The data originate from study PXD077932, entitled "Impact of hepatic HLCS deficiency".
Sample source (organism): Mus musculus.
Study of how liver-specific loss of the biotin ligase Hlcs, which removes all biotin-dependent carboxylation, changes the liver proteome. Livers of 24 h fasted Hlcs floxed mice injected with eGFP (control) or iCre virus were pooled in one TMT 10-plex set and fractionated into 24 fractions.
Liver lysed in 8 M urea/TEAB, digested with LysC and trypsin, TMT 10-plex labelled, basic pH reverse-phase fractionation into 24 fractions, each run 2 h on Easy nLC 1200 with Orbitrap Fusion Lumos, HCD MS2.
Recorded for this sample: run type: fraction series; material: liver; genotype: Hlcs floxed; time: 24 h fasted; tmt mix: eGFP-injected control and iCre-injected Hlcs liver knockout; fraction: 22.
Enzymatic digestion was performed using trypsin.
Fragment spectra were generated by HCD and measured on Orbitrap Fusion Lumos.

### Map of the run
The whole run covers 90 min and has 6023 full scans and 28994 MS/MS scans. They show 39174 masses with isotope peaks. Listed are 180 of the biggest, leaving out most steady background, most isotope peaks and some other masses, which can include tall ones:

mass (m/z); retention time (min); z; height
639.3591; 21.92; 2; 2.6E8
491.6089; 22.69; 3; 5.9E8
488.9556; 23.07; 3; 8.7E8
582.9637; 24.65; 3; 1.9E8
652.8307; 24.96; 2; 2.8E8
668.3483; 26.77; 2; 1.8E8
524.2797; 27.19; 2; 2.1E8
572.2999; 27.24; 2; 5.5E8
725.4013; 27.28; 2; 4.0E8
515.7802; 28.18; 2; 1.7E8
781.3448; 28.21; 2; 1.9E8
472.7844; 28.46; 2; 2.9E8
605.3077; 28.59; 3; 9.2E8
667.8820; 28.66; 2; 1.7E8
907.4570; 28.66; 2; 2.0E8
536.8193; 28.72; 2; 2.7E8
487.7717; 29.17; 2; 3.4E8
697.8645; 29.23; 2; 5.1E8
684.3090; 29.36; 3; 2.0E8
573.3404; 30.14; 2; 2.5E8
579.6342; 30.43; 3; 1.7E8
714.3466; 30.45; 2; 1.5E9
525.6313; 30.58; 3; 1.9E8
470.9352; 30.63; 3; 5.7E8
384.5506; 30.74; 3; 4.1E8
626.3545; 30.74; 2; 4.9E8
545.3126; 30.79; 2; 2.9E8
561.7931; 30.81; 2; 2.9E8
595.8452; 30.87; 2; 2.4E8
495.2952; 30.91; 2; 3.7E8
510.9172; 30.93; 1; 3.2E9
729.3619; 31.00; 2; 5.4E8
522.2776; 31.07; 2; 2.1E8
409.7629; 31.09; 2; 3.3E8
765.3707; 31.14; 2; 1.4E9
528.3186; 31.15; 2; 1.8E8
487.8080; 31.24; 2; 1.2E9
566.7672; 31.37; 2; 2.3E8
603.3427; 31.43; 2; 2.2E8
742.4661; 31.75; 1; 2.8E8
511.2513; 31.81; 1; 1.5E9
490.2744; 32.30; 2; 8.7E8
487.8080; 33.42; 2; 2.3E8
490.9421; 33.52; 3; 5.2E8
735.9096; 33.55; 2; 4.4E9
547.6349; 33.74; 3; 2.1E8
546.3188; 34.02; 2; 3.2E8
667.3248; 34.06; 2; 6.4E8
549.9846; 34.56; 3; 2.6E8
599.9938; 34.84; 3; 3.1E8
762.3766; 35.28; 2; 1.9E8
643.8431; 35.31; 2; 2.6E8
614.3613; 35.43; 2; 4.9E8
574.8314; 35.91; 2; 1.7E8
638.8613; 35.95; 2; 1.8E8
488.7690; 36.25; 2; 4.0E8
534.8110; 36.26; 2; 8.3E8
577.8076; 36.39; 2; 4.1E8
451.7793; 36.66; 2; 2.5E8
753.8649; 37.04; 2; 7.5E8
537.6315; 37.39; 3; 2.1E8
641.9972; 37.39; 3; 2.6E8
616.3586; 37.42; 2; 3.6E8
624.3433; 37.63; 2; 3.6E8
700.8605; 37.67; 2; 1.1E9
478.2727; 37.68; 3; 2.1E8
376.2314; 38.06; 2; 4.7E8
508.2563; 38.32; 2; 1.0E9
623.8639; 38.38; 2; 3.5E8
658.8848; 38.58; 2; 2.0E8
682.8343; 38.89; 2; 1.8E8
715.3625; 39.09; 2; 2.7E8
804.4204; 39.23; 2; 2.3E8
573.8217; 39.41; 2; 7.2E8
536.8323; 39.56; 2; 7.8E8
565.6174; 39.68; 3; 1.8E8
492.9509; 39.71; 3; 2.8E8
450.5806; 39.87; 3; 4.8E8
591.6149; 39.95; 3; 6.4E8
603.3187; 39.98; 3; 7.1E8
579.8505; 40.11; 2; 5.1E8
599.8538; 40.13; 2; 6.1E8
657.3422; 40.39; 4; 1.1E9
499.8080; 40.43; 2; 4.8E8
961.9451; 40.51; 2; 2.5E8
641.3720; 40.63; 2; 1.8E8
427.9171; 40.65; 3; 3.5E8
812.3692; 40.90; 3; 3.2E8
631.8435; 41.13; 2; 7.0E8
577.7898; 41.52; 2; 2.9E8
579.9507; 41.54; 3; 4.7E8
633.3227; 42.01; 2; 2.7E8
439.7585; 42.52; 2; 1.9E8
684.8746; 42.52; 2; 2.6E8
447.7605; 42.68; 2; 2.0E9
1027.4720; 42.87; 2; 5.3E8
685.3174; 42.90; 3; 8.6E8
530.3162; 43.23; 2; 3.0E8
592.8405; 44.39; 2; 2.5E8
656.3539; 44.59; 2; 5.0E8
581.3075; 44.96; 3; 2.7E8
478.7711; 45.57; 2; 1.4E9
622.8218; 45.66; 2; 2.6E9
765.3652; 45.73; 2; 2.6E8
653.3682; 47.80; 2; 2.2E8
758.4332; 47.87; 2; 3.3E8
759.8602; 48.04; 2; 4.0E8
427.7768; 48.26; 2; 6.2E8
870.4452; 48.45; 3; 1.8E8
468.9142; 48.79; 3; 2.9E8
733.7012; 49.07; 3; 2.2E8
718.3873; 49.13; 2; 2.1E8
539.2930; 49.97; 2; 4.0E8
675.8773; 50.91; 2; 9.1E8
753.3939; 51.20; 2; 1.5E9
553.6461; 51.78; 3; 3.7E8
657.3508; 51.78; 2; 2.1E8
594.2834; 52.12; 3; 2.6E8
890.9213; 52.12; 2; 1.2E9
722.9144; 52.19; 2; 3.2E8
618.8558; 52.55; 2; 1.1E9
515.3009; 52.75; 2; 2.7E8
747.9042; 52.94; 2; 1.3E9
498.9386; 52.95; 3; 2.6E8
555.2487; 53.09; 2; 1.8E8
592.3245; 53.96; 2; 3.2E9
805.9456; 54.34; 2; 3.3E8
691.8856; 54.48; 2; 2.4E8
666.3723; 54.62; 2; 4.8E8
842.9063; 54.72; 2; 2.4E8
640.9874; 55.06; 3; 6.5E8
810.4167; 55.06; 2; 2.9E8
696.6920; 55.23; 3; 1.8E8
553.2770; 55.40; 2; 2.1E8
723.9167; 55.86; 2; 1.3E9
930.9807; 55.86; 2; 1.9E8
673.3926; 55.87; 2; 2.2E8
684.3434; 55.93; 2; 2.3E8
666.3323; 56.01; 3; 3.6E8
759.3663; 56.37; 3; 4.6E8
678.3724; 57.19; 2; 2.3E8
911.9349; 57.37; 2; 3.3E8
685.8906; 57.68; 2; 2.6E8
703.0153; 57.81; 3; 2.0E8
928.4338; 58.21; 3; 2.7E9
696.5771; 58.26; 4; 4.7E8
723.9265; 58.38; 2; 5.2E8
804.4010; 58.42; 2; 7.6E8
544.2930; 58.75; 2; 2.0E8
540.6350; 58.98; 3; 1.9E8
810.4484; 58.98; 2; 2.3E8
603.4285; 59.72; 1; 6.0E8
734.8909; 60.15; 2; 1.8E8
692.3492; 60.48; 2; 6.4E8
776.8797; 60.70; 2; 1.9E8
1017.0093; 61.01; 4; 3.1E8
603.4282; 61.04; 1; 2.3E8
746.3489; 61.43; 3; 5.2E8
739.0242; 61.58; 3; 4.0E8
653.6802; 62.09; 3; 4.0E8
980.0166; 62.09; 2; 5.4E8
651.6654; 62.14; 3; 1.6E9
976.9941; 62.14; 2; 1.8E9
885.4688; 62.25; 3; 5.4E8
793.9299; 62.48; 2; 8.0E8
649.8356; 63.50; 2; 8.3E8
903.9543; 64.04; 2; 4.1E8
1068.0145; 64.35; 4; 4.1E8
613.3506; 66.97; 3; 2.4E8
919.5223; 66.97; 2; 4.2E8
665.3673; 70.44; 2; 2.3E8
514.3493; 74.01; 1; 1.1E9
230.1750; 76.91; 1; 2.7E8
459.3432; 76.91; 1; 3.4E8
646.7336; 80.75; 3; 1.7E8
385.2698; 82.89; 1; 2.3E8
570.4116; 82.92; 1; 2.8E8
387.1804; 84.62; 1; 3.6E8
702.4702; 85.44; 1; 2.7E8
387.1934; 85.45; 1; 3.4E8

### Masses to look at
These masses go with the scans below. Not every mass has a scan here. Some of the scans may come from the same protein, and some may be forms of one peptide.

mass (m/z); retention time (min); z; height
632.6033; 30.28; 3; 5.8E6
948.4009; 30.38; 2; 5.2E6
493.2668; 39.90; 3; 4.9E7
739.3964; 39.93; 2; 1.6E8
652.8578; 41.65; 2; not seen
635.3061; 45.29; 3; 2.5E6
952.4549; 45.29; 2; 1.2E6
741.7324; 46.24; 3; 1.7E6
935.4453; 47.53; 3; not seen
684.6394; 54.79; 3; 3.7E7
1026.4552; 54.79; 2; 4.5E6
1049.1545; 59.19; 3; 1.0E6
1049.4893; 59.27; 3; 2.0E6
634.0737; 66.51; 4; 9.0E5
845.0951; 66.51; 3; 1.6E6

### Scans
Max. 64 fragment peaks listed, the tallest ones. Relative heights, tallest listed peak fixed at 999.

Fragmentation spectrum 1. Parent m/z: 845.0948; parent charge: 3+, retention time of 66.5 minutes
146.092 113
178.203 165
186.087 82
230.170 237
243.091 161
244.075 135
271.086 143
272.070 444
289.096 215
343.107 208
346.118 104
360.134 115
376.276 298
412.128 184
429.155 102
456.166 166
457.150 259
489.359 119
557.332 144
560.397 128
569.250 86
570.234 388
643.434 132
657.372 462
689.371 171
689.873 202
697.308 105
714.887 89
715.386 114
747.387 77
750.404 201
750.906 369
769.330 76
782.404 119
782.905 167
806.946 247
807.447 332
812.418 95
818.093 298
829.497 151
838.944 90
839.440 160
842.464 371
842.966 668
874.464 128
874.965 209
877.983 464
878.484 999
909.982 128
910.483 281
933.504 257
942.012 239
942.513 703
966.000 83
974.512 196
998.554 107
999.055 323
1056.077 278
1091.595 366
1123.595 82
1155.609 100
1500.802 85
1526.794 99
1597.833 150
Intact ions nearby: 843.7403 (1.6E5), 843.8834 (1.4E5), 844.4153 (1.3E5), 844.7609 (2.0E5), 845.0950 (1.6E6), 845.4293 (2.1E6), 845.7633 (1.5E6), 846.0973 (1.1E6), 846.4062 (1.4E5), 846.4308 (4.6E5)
Hits: {"QC[+57.0215]ANLQAAIADAEQRGEM[+15.9949]ALK[+229.1629]": 0.99}
Protein: Keratin, type II cytoskeletal 6A (Krt6a, P50446) (or a close relative), a common contaminant
Matched peaks: 376.276 is y1 +K[+229.1629] | 489.359 is y2 +L | 560.397 is y3 +A | 689.371 is y10++ | 782.404 is y12++ +AD | 838.944 is y13++ +I | 874.464 is y14++ +A | 909.982 is y15++ +A | 289.096 is b2 +QC[+57.0215] | 360.134 is b3 +A | 643.434 is y4-CH4SO | 829.497 is y6-CH4SO | 657.372 is y10-CH4SO++ | 750.404 is y12-CH4SO++ | 806.946 is y13-CH4SO++ | 842.464 is y14-CH4SO++ | 877.983 is y15-CH4SO++ | 271.086 is b2-H2O | 272.070 is b2-NH3 | 343.107 is b3-NH3 | 456.166 is b4-H2O | 457.150 is b4-NH3 | 569.250 is b5-H2O | 570.234 is b5-NH3 | 697.308 is b6-H2O | 769.330 is b7-NH3 | 346.118 is int(C[+57.0215]AN) | 230.170 is whole tag | 689.873 is y10++ 13C | 782.905 is y12++ 13C | 807.447 is y13-CH4SO++ 13C | 839.440 is y13++ 13C | 842.966 is y14-CH4SO++ 13C | 874.965 is y14++ 13C

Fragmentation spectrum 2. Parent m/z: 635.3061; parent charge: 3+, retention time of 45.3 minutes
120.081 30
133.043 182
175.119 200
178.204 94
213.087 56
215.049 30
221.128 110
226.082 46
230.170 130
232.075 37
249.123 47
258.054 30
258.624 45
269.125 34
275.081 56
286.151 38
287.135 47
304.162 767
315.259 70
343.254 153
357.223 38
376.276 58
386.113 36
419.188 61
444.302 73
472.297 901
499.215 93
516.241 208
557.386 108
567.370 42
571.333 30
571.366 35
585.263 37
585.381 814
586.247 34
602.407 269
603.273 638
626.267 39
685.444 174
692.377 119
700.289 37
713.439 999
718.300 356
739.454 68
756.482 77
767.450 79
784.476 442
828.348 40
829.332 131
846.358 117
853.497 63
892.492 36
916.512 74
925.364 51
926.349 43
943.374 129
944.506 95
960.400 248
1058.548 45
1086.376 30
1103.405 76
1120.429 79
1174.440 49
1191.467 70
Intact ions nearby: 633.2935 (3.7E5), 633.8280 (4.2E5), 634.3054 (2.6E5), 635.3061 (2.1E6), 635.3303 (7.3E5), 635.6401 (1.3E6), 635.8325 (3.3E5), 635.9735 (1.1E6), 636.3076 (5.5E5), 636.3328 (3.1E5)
Hits: {"[+229.1629]-IELQAC[+57.0215]NQDSPDER": 0.99}
Protein: Insulin receptor (Insr, P15208)
Matched peaks: 175.119 is y1 +R | 304.162 is y2 +E | 419.188 is y3 +D | 516.241 is y4 +P | 258.624 is y4++ | 603.273 is y5 +S | 718.300 is y6 +D | 846.358 is y7 +Q | 960.400 is y8 +N | 1120.429 is y9 +C[+57.0215] | 1191.467 is y10 +A | 343.254 is b1 +[+229.1629]-I | 472.297 is b2 +E | 585.381 is b3 +L | 713.439 is b4 +Q | 784.476 is b5 +A | 944.506 is b6 +C[+57.0215] | 1058.548 is b7 +N | 286.151 is y2-H2O | 287.135 is y2-NH3 | 499.215 is y4-NH3 | 585.263 is y5-H2O | 586.247 is y5-NH3 | 700.289 is y6-H2O | 828.348 is y7-H2O | 829.332 is y7-NH3 | 943.374 is y8-NH3 | 1103.405 is y9-NH3 | 1174.440 is y10-NH3 | 567.370 is b3-H2O | 767.450 is b5-NH3 | 315.259 is a1 | 444.302 is a2 | 557.386 is a3 | 685.444 is a4 | 756.482 is a5 | 916.512 is a6 | 213.087 is int(PD) | 232.075 is int(AC[+57.0215]) | 275.081 is int(C[+57.0215]N) | 133.043 is immonium C(cam) | 230.170 is whole tag

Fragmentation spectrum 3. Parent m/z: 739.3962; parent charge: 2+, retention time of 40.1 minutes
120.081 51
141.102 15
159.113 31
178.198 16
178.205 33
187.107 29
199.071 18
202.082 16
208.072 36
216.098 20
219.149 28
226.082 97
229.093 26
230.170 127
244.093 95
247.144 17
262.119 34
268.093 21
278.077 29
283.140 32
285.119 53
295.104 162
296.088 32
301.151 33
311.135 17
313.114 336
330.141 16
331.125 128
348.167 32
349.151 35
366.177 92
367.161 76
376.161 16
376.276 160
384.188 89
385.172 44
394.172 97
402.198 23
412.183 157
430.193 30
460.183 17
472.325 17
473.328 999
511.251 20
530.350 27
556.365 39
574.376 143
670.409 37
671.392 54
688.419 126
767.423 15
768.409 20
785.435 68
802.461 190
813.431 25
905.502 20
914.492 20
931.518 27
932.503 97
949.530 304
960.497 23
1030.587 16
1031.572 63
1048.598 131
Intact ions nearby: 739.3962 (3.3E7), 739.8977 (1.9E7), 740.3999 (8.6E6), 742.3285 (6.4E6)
Hits: {"ENSVVFNNTPK[+229.1629]": 0.99}
Protein: Flavin-containing monooxygenase 1 (Fmo1, P50285)
Matched peaks: 376.276 is y1 +K[+229.1629] | 473.328 is y2 +P | 574.376 is y3 +T | 688.419 is y4 +N | 802.461 is y5 +N | 949.530 is y6 +F | 1048.598 is y7 +V | 244.093 is b2 +EN | 331.125 is b3 +S | 430.193 is b4 +V | 556.365 is y3-H2O | 670.409 is y4-H2O | 671.392 is y4-NH3 | 785.435 is y5-NH3 | 931.518 is y6-H2O | 932.503 is y6-NH3 | 1030.587 is y7-H2O | 1031.572 is y7-NH3 | 226.082 is b2-H2O | 313.114 is b3-H2O | 412.183 is b4-H2O | 511.251 is b5-H2O | 216.098 is a2 | 402.198 is a4 | 159.113 is int(SV-CO) | 187.107 is int(SV) | 202.082 is int(NS) | 219.149 is int(VF-CO) | 229.093 is int(NN) | 247.144 is int(VF) | 262.119 is int(FN) | 283.140 is int(NSV-H2O) | 301.151 is int(NSV) | 330.141 is int(NNT) | 376.161 is int(FNN) | 120.081 is immonium F | 230.170 is whole tag

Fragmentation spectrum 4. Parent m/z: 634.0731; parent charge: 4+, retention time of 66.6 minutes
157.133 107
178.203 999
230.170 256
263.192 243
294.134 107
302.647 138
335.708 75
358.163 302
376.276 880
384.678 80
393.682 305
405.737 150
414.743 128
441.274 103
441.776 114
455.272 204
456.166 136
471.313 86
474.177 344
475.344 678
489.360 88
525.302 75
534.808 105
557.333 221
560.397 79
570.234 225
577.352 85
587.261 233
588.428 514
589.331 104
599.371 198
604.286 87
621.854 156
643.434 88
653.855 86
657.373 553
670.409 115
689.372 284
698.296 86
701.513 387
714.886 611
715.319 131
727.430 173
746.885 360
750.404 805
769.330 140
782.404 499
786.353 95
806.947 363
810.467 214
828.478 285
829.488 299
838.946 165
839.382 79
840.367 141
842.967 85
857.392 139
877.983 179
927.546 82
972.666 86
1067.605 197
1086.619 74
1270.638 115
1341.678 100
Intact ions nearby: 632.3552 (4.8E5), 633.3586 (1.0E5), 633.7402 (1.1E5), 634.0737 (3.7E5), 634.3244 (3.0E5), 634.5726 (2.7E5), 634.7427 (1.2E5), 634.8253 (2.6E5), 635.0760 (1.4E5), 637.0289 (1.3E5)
Same neutral mass as scan 1, at another charge and at about the same time. Shared peaks include scan 1's y1, y2, y3, y10++, y12++ and y13++.
Hits: {"QC[+57.0215]ANLQAAIADAEQRGEM[+15.9949]ALK[+229.1629]": 0.99}
Protein: Keratin, type II cytoskeletal 6A (Krt6a, P50446) (or a close relative), a common contaminant
Matched peaks: 376.276 is y1 +K[+229.1629] | 489.360 is y2 +L | 560.397 is y3 +A | 525.302 is y7++ | 589.331 is y8++ +Q | 653.855 is y9++ +E | 689.372 is y10++ +A | 746.885 is y11++ +D | 782.404 is y12++ +A | 838.946 is y13++ +I | 474.177 is b4 | 587.261 is b5 +L | 715.319 is b6 +Q | 786.353 is b7 +A | 857.392 is b8 +A | 643.434 is y4-CH4SO | 557.333 is y8-CH4SO++ | 621.854 is y9-CH4SO++ | 657.373 is y10-CH4SO++ | 714.886 is y11-CH4SO++ | 750.404 is y12-CH4SO++ | 806.947 is y13-CH4SO++ | 456.166 is b4-H2O | 570.234 is b5-NH3 | 698.296 is b6-NH3 | 769.330 is b7-NH3 | 839.382 is b8-H2O | 840.367 is b8-NH3 | 230.170 is whole tag

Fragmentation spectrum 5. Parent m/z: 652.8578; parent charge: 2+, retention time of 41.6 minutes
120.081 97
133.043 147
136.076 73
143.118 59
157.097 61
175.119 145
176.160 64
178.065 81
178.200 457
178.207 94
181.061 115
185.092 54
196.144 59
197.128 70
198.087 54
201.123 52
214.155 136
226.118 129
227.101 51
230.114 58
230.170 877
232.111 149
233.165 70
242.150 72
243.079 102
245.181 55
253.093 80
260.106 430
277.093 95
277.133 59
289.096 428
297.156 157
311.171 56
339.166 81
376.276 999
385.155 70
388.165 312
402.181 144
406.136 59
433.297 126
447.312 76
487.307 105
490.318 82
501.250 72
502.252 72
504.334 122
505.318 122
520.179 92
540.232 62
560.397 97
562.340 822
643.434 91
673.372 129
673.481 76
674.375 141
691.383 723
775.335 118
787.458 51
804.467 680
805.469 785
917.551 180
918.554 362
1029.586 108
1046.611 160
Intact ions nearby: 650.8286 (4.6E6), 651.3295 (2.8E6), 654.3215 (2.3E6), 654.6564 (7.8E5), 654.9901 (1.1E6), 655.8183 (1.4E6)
Hits: {"VC[+57.0215]QILEGEK[+229.1629]": 0.99}
Protein: Insulin receptor (Insr, P15208)
Matched peaks: 376.276 is y1 +K[+229.1629] | 505.318 is y2 +E | 562.340 is y3 +G | 691.383 is y4 +E | 804.467 is y5 +L | 917.551 is y6 +I | 260.106 is b2 +VC[+57.0215] | 388.165 is b3 +Q | 501.250 is b4 +I | 487.307 is y2-H2O | 673.372 is y4-H2O | 232.111 is a2 | 214.155 is int(QI-CO) | 242.150 is int(QI) | 289.096 is int(C[+57.0215]Q) | 402.181 is int(C[+57.0215]QI) | 133.043 is immonium C(cam) | 230.170 is whole tag

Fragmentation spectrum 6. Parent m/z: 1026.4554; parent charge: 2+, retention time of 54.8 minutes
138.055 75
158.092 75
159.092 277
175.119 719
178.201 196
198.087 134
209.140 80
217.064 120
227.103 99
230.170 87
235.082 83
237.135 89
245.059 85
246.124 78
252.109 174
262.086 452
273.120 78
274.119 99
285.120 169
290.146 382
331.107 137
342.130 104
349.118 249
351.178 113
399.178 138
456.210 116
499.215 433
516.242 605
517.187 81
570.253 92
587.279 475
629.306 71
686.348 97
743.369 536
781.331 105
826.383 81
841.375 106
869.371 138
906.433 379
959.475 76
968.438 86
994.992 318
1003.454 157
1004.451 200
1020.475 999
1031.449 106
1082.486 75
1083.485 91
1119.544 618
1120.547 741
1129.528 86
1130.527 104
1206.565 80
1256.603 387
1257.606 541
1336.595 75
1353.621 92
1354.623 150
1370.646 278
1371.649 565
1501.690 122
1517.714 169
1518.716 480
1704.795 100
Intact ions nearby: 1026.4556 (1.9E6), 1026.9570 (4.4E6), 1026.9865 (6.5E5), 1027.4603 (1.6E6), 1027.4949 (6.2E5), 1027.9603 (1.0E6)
Hits: {"M[+15.9949]NSWFNHVNYGVAPEDR": 0.99}
Protein: Flavin-containing monooxygenase 1 (Fmo1, P50285)
Matched peaks: 175.119 is y1 +R | 290.146 is y2 +D | 516.242 is y4 +PE | 587.279 is y5 +A | 686.348 is y6 +V | 743.369 is y7 +G | 906.433 is y8 +Y | 1020.475 is y9 +N | 1119.544 is y10 +V | 1256.603 is y11 +H | 1370.646 is y12 +N | 1517.714 is y13 +F | 262.086 is b2 +M[+15.9949]N | 349.118 is b3 +S | 158.092 is y1-NH3 | 273.120 is y2-NH3 | 499.215 is y4-NH3 | 570.253 is y5-NH3 | 1003.454 is y9-NH3 | 1353.621 is y12-NH3 | 198.087 is b2-CH4SO | 245.059 is b2-NH3 | 285.120 is b3-CH4SO | 331.107 is b3-H2O | 517.187 is b4-H2O | 869.371 is b7-CH4SO | 968.438 is b8-CH4SO | 1082.486 is b9-CH4SO | 209.140 is int(HV-CO) | 227.103 is int(PE) | 237.135 is int(HV) | 246.124 is int(SW-CO) | 252.109 is int(NH) | 274.119 is int(SW) | 342.130 is int(PED) | 351.178 is int(NHV) | 399.178 is int(FNH) | 159.092 is immonium W | 1083.485 is b9-CH4SO 13C | 1120.547 is y10 13C | 1257.606 is y11 13C | 1354.623 is y12-NH3 13C

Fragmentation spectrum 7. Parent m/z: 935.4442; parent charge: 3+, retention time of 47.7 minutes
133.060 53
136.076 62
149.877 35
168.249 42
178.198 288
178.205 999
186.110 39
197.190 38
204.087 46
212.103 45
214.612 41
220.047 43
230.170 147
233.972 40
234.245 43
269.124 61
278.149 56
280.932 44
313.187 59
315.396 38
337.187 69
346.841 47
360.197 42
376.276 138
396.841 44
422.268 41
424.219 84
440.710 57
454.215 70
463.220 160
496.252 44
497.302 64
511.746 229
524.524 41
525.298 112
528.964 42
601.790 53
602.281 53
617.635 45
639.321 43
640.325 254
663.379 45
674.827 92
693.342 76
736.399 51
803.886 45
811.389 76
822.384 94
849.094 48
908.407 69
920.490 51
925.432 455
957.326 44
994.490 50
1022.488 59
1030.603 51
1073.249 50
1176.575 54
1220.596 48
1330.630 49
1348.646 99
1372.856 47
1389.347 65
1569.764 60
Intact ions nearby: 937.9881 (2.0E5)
Hits: {"[+229.1629]-GTHN[+0.9840]GNNPPTQPGLSPNGLNSGQMAN": 0.90}
Protein: Hepatic sodium/bile acid cotransporter (Slc10a1, O08705)
Matched peaks: 133.060 is y1 +N | 525.298 is b3 +[+229.1629]-GTH | 640.325 is b4 +N[+0.9840] | 811.389 is b6 +GN | 925.432 is b7 +N | 463.220 is b7++ | 1022.488 is b8 +P | 511.746 is b8++ | 1220.596 is b10 +PT | 1348.646 is b11 +Q | 674.827 is b11++ | 908.407 is b7-NH3 | 454.215 is b7-H2O++ | 601.790 is b10-H2O++ | 602.281 is b10-NH3++ | 1330.630 is b11-H2O | 497.302 is a3 | 994.490 is a8 | 269.124 is int(PNG) | 424.219 is int(PPTQ) | 496.252 is int(PNGLN) | 230.170 is whole tag

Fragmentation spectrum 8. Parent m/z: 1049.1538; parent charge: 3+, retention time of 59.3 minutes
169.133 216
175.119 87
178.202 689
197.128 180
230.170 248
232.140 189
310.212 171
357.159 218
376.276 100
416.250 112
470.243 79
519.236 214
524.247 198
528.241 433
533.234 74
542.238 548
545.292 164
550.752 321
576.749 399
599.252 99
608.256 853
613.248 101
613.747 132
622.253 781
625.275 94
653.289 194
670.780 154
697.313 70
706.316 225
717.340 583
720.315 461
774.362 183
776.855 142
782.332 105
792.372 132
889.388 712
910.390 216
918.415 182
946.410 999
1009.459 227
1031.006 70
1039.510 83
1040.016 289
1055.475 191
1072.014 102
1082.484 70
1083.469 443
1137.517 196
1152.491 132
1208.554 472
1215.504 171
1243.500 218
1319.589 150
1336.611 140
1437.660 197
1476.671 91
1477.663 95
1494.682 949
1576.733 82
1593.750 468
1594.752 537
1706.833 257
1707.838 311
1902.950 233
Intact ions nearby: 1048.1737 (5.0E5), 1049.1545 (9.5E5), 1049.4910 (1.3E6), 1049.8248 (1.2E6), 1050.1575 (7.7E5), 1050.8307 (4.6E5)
Hits: {"[+229.1629]-WEGDGN[+0.9840]GHC[+57.0215]PVLVGTQAQVQEEYEGR": 0.99}
Protein: Polymeric immunoglobulin receptor (Pigr, O70570)
Matched peaks: 175.119 is y1 +R | 232.140 is y2 +G | 524.247 is y4 +YE | 653.289 is y5 +E | 782.332 is y6 +E | 910.390 is y7 +Q | 1009.459 is y8 +V | 1137.517 is y9 +Q | 1208.554 is y10 +A | 1336.611 is y11 +Q | 1437.660 is y12 +T | 1494.682 is y13 +G | 1593.750 is y14 +V | 1706.833 is y15 +L | 1902.950 is y17 +PV | 416.250 is b1 +[+229.1629]-W | 545.292 is b2 +E | 717.340 is b4 +GD | 774.362 is b5 +G | 889.388 is b6 +N[+0.9840] | 946.410 is b7 +G | 1083.469 is b8 +H | 542.238 is b8++ | 1243.500 is b9 +C[+57.0215] | 622.253 is b9++ | 670.780 is b10++ +P | 720.315 is b11++ +V | 776.855 is b12++ +L | 1319.589 is y11-NH3 | 1476.671 is y13-H2O | 1477.663 is y13-NH3 | 1576.733 is y14-NH3 | 533.234 is b8-H2O++ | 613.248 is b9-H2O++ | 918.415 is a7 | 1055.475 is a8 | 1215.504 is a9 | 169.133 is int(PV-CO) | 197.128 is int(PV) | 310.212 is int(PVL) | 357.159 is int(C[+57.0215]PV) | 470.243 is int(C[+57.0215]PVL) | 230.170 is whole tag | 613.747 is b9-H2O++ 13C | 1594.752 is y14 13C | 1707.838 is y15 13C

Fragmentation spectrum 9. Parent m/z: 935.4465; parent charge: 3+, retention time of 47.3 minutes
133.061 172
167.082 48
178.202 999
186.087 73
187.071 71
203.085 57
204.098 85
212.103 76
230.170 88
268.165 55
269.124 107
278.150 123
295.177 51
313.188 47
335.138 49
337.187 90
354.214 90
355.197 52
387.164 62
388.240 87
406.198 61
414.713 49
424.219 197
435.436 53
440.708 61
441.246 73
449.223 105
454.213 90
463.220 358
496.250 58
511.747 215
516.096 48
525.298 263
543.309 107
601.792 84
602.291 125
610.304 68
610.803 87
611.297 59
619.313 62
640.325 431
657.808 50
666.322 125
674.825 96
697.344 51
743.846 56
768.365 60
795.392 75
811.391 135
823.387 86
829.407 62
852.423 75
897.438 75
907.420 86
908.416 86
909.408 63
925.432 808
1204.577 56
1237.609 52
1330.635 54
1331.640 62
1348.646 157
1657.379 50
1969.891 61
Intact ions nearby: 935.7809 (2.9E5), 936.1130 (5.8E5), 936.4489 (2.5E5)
Same precursor as scan 7 and at about the same time. The peaks in common include that scan's b4, b6, b7, b7++, b8++, b11, b11++ and y1.
Hits: {"[+229.1629]-GTHN[+0.9840]GNNPPTQPGLSPNGLNSGQMAN": 0.90}
Protein: Hepatic sodium/bile acid cotransporter (Slc10a1, O08705)
Matched peaks: 133.061 is y1 +N | 204.098 is y2 +A | 335.138 is y3 +M | 388.240 is b2 +[+229.1629]-GT | 525.298 is b3 +H | 640.325 is b4 +N[+0.9840] | 697.344 is b5 +G | 811.391 is b6 +N | 406.198 is b6++ | 925.432 is b7 +N | 463.220 is b7++ | 511.747 is b8++ +P | 1348.646 is b11 +PTQ | 674.825 is b11++ | 186.087 is y2-H2O | 187.071 is y2-NH3 | 907.420 is b7-H2O | 454.213 is b7-H2O++ | 601.792 is b10-H2O++ | 1330.635 is b11-H2O | 897.438 is a7 | 203.085 is int(MA) | 212.103 is int(NP) | 268.165 is int(PGL) | 269.124 is int(PNG) | 355.197 is int(PGLS) | 387.164 is int(NSGQ) | 424.219 is int(PPTQ) | 496.250 is int(PNGLN) | 230.170 is whole tag | 602.291 is b10-H2O++ 13C | 908.416 is b7-H2O 13C | 1331.640 is b11-H2O 13C

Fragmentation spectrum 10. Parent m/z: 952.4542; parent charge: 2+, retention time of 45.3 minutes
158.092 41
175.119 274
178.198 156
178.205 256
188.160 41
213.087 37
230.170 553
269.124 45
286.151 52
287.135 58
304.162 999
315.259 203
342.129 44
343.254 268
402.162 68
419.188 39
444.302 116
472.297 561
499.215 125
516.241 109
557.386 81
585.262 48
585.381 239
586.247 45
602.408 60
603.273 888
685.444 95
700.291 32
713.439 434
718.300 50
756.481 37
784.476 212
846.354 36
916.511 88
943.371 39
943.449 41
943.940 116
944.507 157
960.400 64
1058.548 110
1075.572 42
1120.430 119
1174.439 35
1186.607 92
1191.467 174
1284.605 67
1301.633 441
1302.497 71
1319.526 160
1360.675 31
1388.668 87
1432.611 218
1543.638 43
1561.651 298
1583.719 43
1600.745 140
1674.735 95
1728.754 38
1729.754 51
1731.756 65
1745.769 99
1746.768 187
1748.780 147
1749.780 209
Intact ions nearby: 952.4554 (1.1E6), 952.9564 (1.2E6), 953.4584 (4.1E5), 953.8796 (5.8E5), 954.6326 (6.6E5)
The same neutral mass as scan 2, at another charge and at about the same time. The peaks in common include that scan's y3, y4, y5, y6, y7, y8, y9 and y10.
Hits: {"[+229.1629]-IELQAC[+57.0215]NQDSPDER": 0.99}
Protein: Insulin receptor (Insr, P15208)
Matched peaks: 175.119 is y1 +R | 304.162 is y2 +E | 419.188 is y3 +D | 516.241 is y4 +P | 603.273 is y5 +S | 718.300 is y6 +D | 846.354 is y7 +Q | 960.400 is y8 +N | 1120.430 is y9 +C[+57.0215] | 1191.467 is y10 +A | 1319.526 is y11 +Q | 1432.611 is y12 +L | 1561.651 is y13 +E | 343.254 is b1 +[+229.1629]-I | 472.297 is b2 +E | 585.381 is b3 +L | 713.439 is b4 +Q | 784.476 is b5 +A | 944.507 is b6 +C[+57.0215] | 1058.548 is b7 +N | 1186.607 is b8 +Q | 1301.633 is b9 +D | 1388.668 is b10 +S | 1600.745 is b12 +PD | 158.092 is y1-NH3 | 286.151 is y2-H2O | 287.135 is y2-NH3 | 402.162 is y3-NH3 | 499.215 is y4-NH3 | 585.262 is y5-H2O | 586.247 is y5-NH3 | 700.291 is y6-H2O | 943.371 is y8-NH3 | 1174.439 is y10-NH3 | 1302.497 is y11-NH3 | 1543.638 is y13-H2O | 1284.605 is b9-NH3 | 1583.719 is b12-NH3 | 315.259 is a1 | 444.302 is a2 | 557.386 is a3 | 685.444 is a4 | 756.481 is a5 | 916.511 is a6 | 1360.675 is a10 | 943.449 is parent-H2O++ | 943.940 is parent-NH3++ | 213.087 is int(PD) | 342.129 is int(PDE) | 230.170 is whole tag

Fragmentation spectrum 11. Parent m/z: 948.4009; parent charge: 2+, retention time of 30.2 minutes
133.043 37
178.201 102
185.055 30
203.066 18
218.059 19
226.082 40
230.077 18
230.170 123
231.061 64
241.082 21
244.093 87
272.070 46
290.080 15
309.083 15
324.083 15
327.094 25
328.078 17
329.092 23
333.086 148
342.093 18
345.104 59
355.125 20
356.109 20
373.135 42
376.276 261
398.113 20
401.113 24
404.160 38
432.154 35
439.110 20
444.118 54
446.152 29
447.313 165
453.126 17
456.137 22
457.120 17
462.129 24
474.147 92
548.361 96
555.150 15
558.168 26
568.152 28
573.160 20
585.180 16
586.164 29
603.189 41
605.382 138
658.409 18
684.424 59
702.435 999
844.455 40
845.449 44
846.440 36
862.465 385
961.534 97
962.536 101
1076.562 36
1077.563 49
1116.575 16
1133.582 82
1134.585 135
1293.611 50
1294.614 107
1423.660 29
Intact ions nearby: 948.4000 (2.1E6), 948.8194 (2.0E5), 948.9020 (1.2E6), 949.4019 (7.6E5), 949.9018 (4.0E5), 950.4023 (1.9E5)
Hits: {"DDNEEC[+57.0215]GDVC[+57.0215]PGTAK[+229.1629]": 0.99}
Protein: Insulin receptor (Insr, P15208)
Matched peaks: 376.276 is y1 +K[+229.1629] | 447.313 is y2 +A | 548.361 is y3 +T | 605.382 is y4 +G | 702.435 is y5 +P | 862.465 is y6 +C[+57.0215] | 961.534 is y7 +V | 1076.562 is y8 +D | 1133.582 is y9 +G | 1293.611 is y10 +C[+57.0215] | 231.061 is b2 +DD | 345.104 is b3 +N | 474.147 is b4 +E | 603.189 is b5 +E | 684.424 is y5-H2O | 844.455 is y6-H2O | 327.094 is b3-H2O | 328.078 is b3-NH3 | 456.137 is b4-H2O | 457.120 is b4-NH3 | 585.180 is b5-H2O | 586.164 is b5-NH3 | 203.066 is a2 | 446.152 is a4 | 218.059 is int(C[+57.0215]G) | 226.082 is int(NE-H2O) | 230.077 is int(DN) | 244.093 is int(NE) | 272.070 is int(EC[+57.0215]-H2O) | 290.080 is int(EC[+57.0215]) | 333.086 is int(C[+57.0215]GD) | 355.125 is int(NEE-H2O) | 373.135 is int(NEE) | 432.154 is int(C[+57.0215]GDV) | 462.129 is int(EC[+57.0215]GD) | 133.043 is immonium C(cam) | 230.170 is whole tag | 962.536 is y7 13C

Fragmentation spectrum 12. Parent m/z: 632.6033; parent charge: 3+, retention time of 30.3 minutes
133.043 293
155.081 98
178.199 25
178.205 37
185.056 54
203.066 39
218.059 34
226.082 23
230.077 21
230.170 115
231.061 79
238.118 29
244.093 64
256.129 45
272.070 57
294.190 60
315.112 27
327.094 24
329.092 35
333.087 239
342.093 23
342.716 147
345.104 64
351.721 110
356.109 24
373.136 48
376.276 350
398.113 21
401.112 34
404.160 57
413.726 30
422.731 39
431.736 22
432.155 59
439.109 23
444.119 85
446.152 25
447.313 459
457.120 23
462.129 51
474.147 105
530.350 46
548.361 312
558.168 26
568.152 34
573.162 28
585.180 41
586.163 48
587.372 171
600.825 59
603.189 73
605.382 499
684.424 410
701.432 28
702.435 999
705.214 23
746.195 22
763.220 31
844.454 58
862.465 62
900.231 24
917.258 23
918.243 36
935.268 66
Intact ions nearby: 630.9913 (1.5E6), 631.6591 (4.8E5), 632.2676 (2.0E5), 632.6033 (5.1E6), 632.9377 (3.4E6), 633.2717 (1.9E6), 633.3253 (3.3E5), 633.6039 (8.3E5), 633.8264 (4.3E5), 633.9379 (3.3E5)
Same neutral mass as scan 11, at another charge and at about the same time. Recurring here: that scan's b4, b5, y1, y2, y3, y4, y5 and y6.
Hits: {"DDNEEC[+57.0215]GDVC[+57.0215]PGTAK[+229.1629]": 0.99}
Protein: Insulin receptor (Insr, P15208)
Matched peaks: 376.276 is y1 +K[+229.1629] | 447.313 is y2 +A | 548.361 is y3 +T | 605.382 is y4 +G | 702.435 is y5 +P | 351.721 is y5++ | 862.465 is y6 +C[+57.0215] | 431.736 is y6++ | 231.061 is b2 +DD | 345.104 is b3 +N | 474.147 is b4 +E | 603.189 is b5 +E | 763.220 is b6 +C[+57.0215] | 935.268 is b8 +GD | 530.350 is y3-H2O | 587.372 is y4-H2O | 294.190 is y4-H2O++ | 684.424 is y5-H2O | 342.716 is y5-H2O++ | 844.454 is y6-H2O | 422.731 is y6-H2O++ | 327.094 is b3-H2O | 457.120 is b4-NH3 | 585.180 is b5-H2O | 586.163 is b5-NH3 | 746.195 is b6-NH3 | 917.258 is b8-H2O | 918.243 is b8-NH3 | 203.066 is a2 | 446.152 is a4 | 155.081 is int(PG) | 218.059 is int(C[+57.0215]G) | 226.082 is int(NE-H2O) | 230.077 is int(DN) | 238.118 is int(PGT-H2O) | 244.093 is int(NE) | 256.129 is int(PGT) | 315.112 is int(C[+57.0215]PG) | 333.087 is int(C[+57.0215]GD) | 373.136 is int(NEE) | 432.155 is int(C[+57.0215]GDV) | 462.129 is int(EC[+57.0215]GD) | 133.043 is immonium C(cam) | 230.170 is whole tag

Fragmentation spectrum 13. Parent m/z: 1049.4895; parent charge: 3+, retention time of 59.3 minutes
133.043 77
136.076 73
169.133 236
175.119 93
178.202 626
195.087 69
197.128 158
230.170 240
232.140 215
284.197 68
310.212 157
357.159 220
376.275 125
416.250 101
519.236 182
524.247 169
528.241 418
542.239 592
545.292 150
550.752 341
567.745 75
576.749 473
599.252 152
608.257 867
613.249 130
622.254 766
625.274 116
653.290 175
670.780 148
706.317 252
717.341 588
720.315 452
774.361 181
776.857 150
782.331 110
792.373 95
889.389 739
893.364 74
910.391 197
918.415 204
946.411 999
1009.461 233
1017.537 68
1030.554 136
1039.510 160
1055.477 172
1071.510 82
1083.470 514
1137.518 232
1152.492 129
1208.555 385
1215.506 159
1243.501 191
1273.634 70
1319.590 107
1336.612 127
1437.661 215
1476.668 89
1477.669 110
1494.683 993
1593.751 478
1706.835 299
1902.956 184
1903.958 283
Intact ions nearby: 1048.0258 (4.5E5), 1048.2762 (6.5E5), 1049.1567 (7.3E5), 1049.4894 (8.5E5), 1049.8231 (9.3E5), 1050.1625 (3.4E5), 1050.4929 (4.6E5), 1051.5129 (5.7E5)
Hits: {"[+229.1629]-WEGDGN[+0.9840]GHC[+57.0215]PVLVGTQAQVQEEYEGR with an M+1 precursor": 0.90}
Protein: Polymeric immunoglobulin receptor (Pigr, O70570)
Matched peaks: 175.119 is y1 +R | 232.140 is y2 +G | 524.247 is y4 +YE | 653.290 is y5 +E | 782.331 is y6 +E | 910.391 is y7 +Q | 1009.461 is y8 +V | 1137.518 is y9 +Q | 1208.555 is y10 +A | 1336.612 is y11 +Q | 1437.661 is y12 +T | 1494.683 is y13 +G | 1593.751 is y14 +V | 1706.835 is y15 +L | 1902.956 is y17 +PV | 416.250 is b1 +[+229.1629]-W | 545.292 is b2 +E | 717.341 is b4 +GD | 774.361 is b5 +G | 889.389 is b6 +N[+0.9840] | 946.411 is b7 +G | 1083.470 is b8 +H | 542.239 is b8++ | 1243.501 is b9 +C[+57.0215] | 622.254 is b9++ | 670.780 is b10++ +P | 720.315 is b11++ +V | 776.857 is b12++ +L | 893.364 is y7-NH3 | 1319.590 is y11-NH3 | 1476.668 is y13-H2O | 1477.669 is y13-NH3 | 613.249 is b9-H2O++ | 918.415 is a7 | 1055.477 is a8 | 1215.506 is a9 | 169.133 is int(PV-CO) | 195.087 is int(GH) | 197.128 is int(PV) | 310.212 is int(PVL) | 357.159 is int(C[+57.0215]PV) | 133.043 is immonium C(cam) | 136.076 is immonium Y | 230.170 is whole tag | 1903.958 is y17 13C

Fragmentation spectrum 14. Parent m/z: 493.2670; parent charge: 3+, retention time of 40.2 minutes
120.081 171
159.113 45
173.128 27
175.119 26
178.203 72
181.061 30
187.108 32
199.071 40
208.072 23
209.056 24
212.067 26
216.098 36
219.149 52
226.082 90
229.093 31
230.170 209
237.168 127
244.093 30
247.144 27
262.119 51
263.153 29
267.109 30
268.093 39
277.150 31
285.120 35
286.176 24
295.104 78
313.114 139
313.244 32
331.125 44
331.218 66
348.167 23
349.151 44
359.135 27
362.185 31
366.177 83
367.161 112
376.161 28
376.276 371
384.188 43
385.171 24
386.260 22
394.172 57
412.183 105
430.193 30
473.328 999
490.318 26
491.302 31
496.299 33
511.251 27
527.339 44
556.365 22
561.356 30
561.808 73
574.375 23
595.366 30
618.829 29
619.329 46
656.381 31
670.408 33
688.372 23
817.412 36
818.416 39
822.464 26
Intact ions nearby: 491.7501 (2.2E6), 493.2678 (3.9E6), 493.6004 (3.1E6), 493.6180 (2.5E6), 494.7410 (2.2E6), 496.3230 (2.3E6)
The same neutral mass as scan 3, at another charge and at about the same time. The peaks in common include that scan's b2, b3, b4, y1, y2 and y3.
Hits: {"ENSVVFNNTPK[+229.1629]": 0.99}
Protein: Flavin-containing monooxygenase 1 (Fmo1, P50285)
Matched peaks: 376.276 is y1 +K[+229.1629] | 473.328 is y2 +P | 237.168 is y2++ | 574.375 is y3 +T | 244.093 is b2 +EN | 331.125 is b3 +S | 430.193 is b4 +V | 556.365 is y3-H2O | 670.408 is y4-H2O | 226.082 is b2-H2O | 313.114 is b3-H2O | 412.183 is b4-H2O | 511.251 is b5-H2O | 216.098 is a2 | 159.113 is int(SV-CO) | 187.108 is int(SV) | 219.149 is int(VF-CO) | 229.093 is int(NN) | 247.144 is int(VF) | 262.119 is int(FN) | 286.176 is int(SVV) | 376.161 is int(FNN) | 120.081 is immonium F | 230.170 is whole tag

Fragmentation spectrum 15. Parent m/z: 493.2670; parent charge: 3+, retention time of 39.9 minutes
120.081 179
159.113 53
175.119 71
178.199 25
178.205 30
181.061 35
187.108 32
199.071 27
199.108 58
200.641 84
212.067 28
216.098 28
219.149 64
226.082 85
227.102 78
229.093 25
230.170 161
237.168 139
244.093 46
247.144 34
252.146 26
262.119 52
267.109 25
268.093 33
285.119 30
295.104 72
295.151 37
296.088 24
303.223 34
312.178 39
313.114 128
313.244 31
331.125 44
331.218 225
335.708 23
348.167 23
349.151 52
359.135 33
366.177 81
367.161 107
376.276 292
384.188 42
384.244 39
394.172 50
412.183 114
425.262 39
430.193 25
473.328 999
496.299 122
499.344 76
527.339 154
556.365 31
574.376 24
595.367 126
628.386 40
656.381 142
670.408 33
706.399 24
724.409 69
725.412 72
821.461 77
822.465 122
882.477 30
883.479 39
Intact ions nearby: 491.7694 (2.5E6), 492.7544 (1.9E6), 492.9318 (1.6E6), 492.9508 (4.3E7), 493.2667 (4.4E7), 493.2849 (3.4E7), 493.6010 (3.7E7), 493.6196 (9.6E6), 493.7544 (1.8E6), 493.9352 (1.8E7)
Same precursor as scan 14 and at about the same time. The peaks in common include scan 14's b2, b3, b4, y1, y2, y2++ and y3.
Hits: {"ENSVVFNNTPK[+229.1629]": 0.99}
Protein: Flavin-containing monooxygenase 1 (Fmo1, P50285)
Matched peaks: 376.276 is y1 +K[+229.1629] | 473.328 is y2 +P | 237.168 is y2++ | 574.376 is y3 +T | 244.093 is b2 +EN | 331.125 is b3 +S | 430.193 is b4 +V | 556.365 is y3-H2O | 670.408 is y4-H2O | 335.708 is y4-H2O++ | 226.082 is b2-H2O | 313.114 is b3-H2O | 412.183 is b4-H2O | 216.098 is a2 | 159.113 is int(SV-CO) | 187.108 is int(SV) | 199.108 is int(TP) | 219.149 is int(VF-CO) | 229.093 is int(NN) | 247.144 is int(VF) | 262.119 is int(FN) | 120.081 is immonium F | 230.170 is whole tag

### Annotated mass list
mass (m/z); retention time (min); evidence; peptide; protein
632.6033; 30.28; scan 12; DDNEEC[+57.0215]GDVC[+57.0215]PGTAK[+229.1629]; Insr
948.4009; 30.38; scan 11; DDNEEC[+57.0215]GDVC[+57.0215]PGTAK[+229.1629]; Insr
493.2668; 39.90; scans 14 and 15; ENSVVFNNTPK[+229.1629]; Fmo1
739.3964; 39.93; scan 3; ENSVVFNNTPK[+229.1629]; Fmo1
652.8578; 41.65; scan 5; VC[+57.0215]QILEGEK[+229.1629]; Insr
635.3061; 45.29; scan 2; [+229.1629]-IELQAC[+57.0215]NQDSPDER; Insr
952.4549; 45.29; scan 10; [+229.1629]-IELQAC[+57.0215]NQDSPDER; Insr
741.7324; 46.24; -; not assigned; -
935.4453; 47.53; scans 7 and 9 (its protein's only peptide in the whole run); [+229.1629]-GTHN[+0.9840]GNNPPTQPGLSPNGLNSGQMAN; Slc10a1 (rests on one peptide)
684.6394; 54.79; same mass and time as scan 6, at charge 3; M[+15.9949]NSWFNHVNYGVAPEDR; Fmo1
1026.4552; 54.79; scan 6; M[+15.9949]NSWFNHVNYGVAPEDR; Fmo1
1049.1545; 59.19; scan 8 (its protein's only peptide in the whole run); [+229.1629]-WEGDGN[+0.9840]GHC[+57.0215]PVLVGTQAQVQEEYEGR; Pigr (rests on one peptide)
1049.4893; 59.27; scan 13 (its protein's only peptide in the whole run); [+229.1629]-WEGDGN[+0.9840]GHC[+57.0215]PVLVGTQAQVQEEYEGR with an M+1 precursor; Pigr (rests on one peptide)
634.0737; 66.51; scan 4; QC[+57.0215]ANLQAAIADAEQRGEM[+15.9949]ALK[+229.1629]; Krt6a (or a close relative), a contaminant
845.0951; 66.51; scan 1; QC[+57.0215]ANLQAAIADAEQRGEM[+15.9949]ALK[+229.1629]; Krt6a (or a close relative), a contaminant

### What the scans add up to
- Scans 2, 5, 10, 11 and 12: 3 peptides of Insulin receptor (Insr, P15208). These scans cover residues 177-191, 338-346 and 810-823 of its 1372 residues.
- Scans 3, 6, 14 and 15: 2 peptides of Flavin-containing monooxygenase 1 (Fmo1, P50285). These scans cover residues 260-276 and 308-318 of its 532 residues.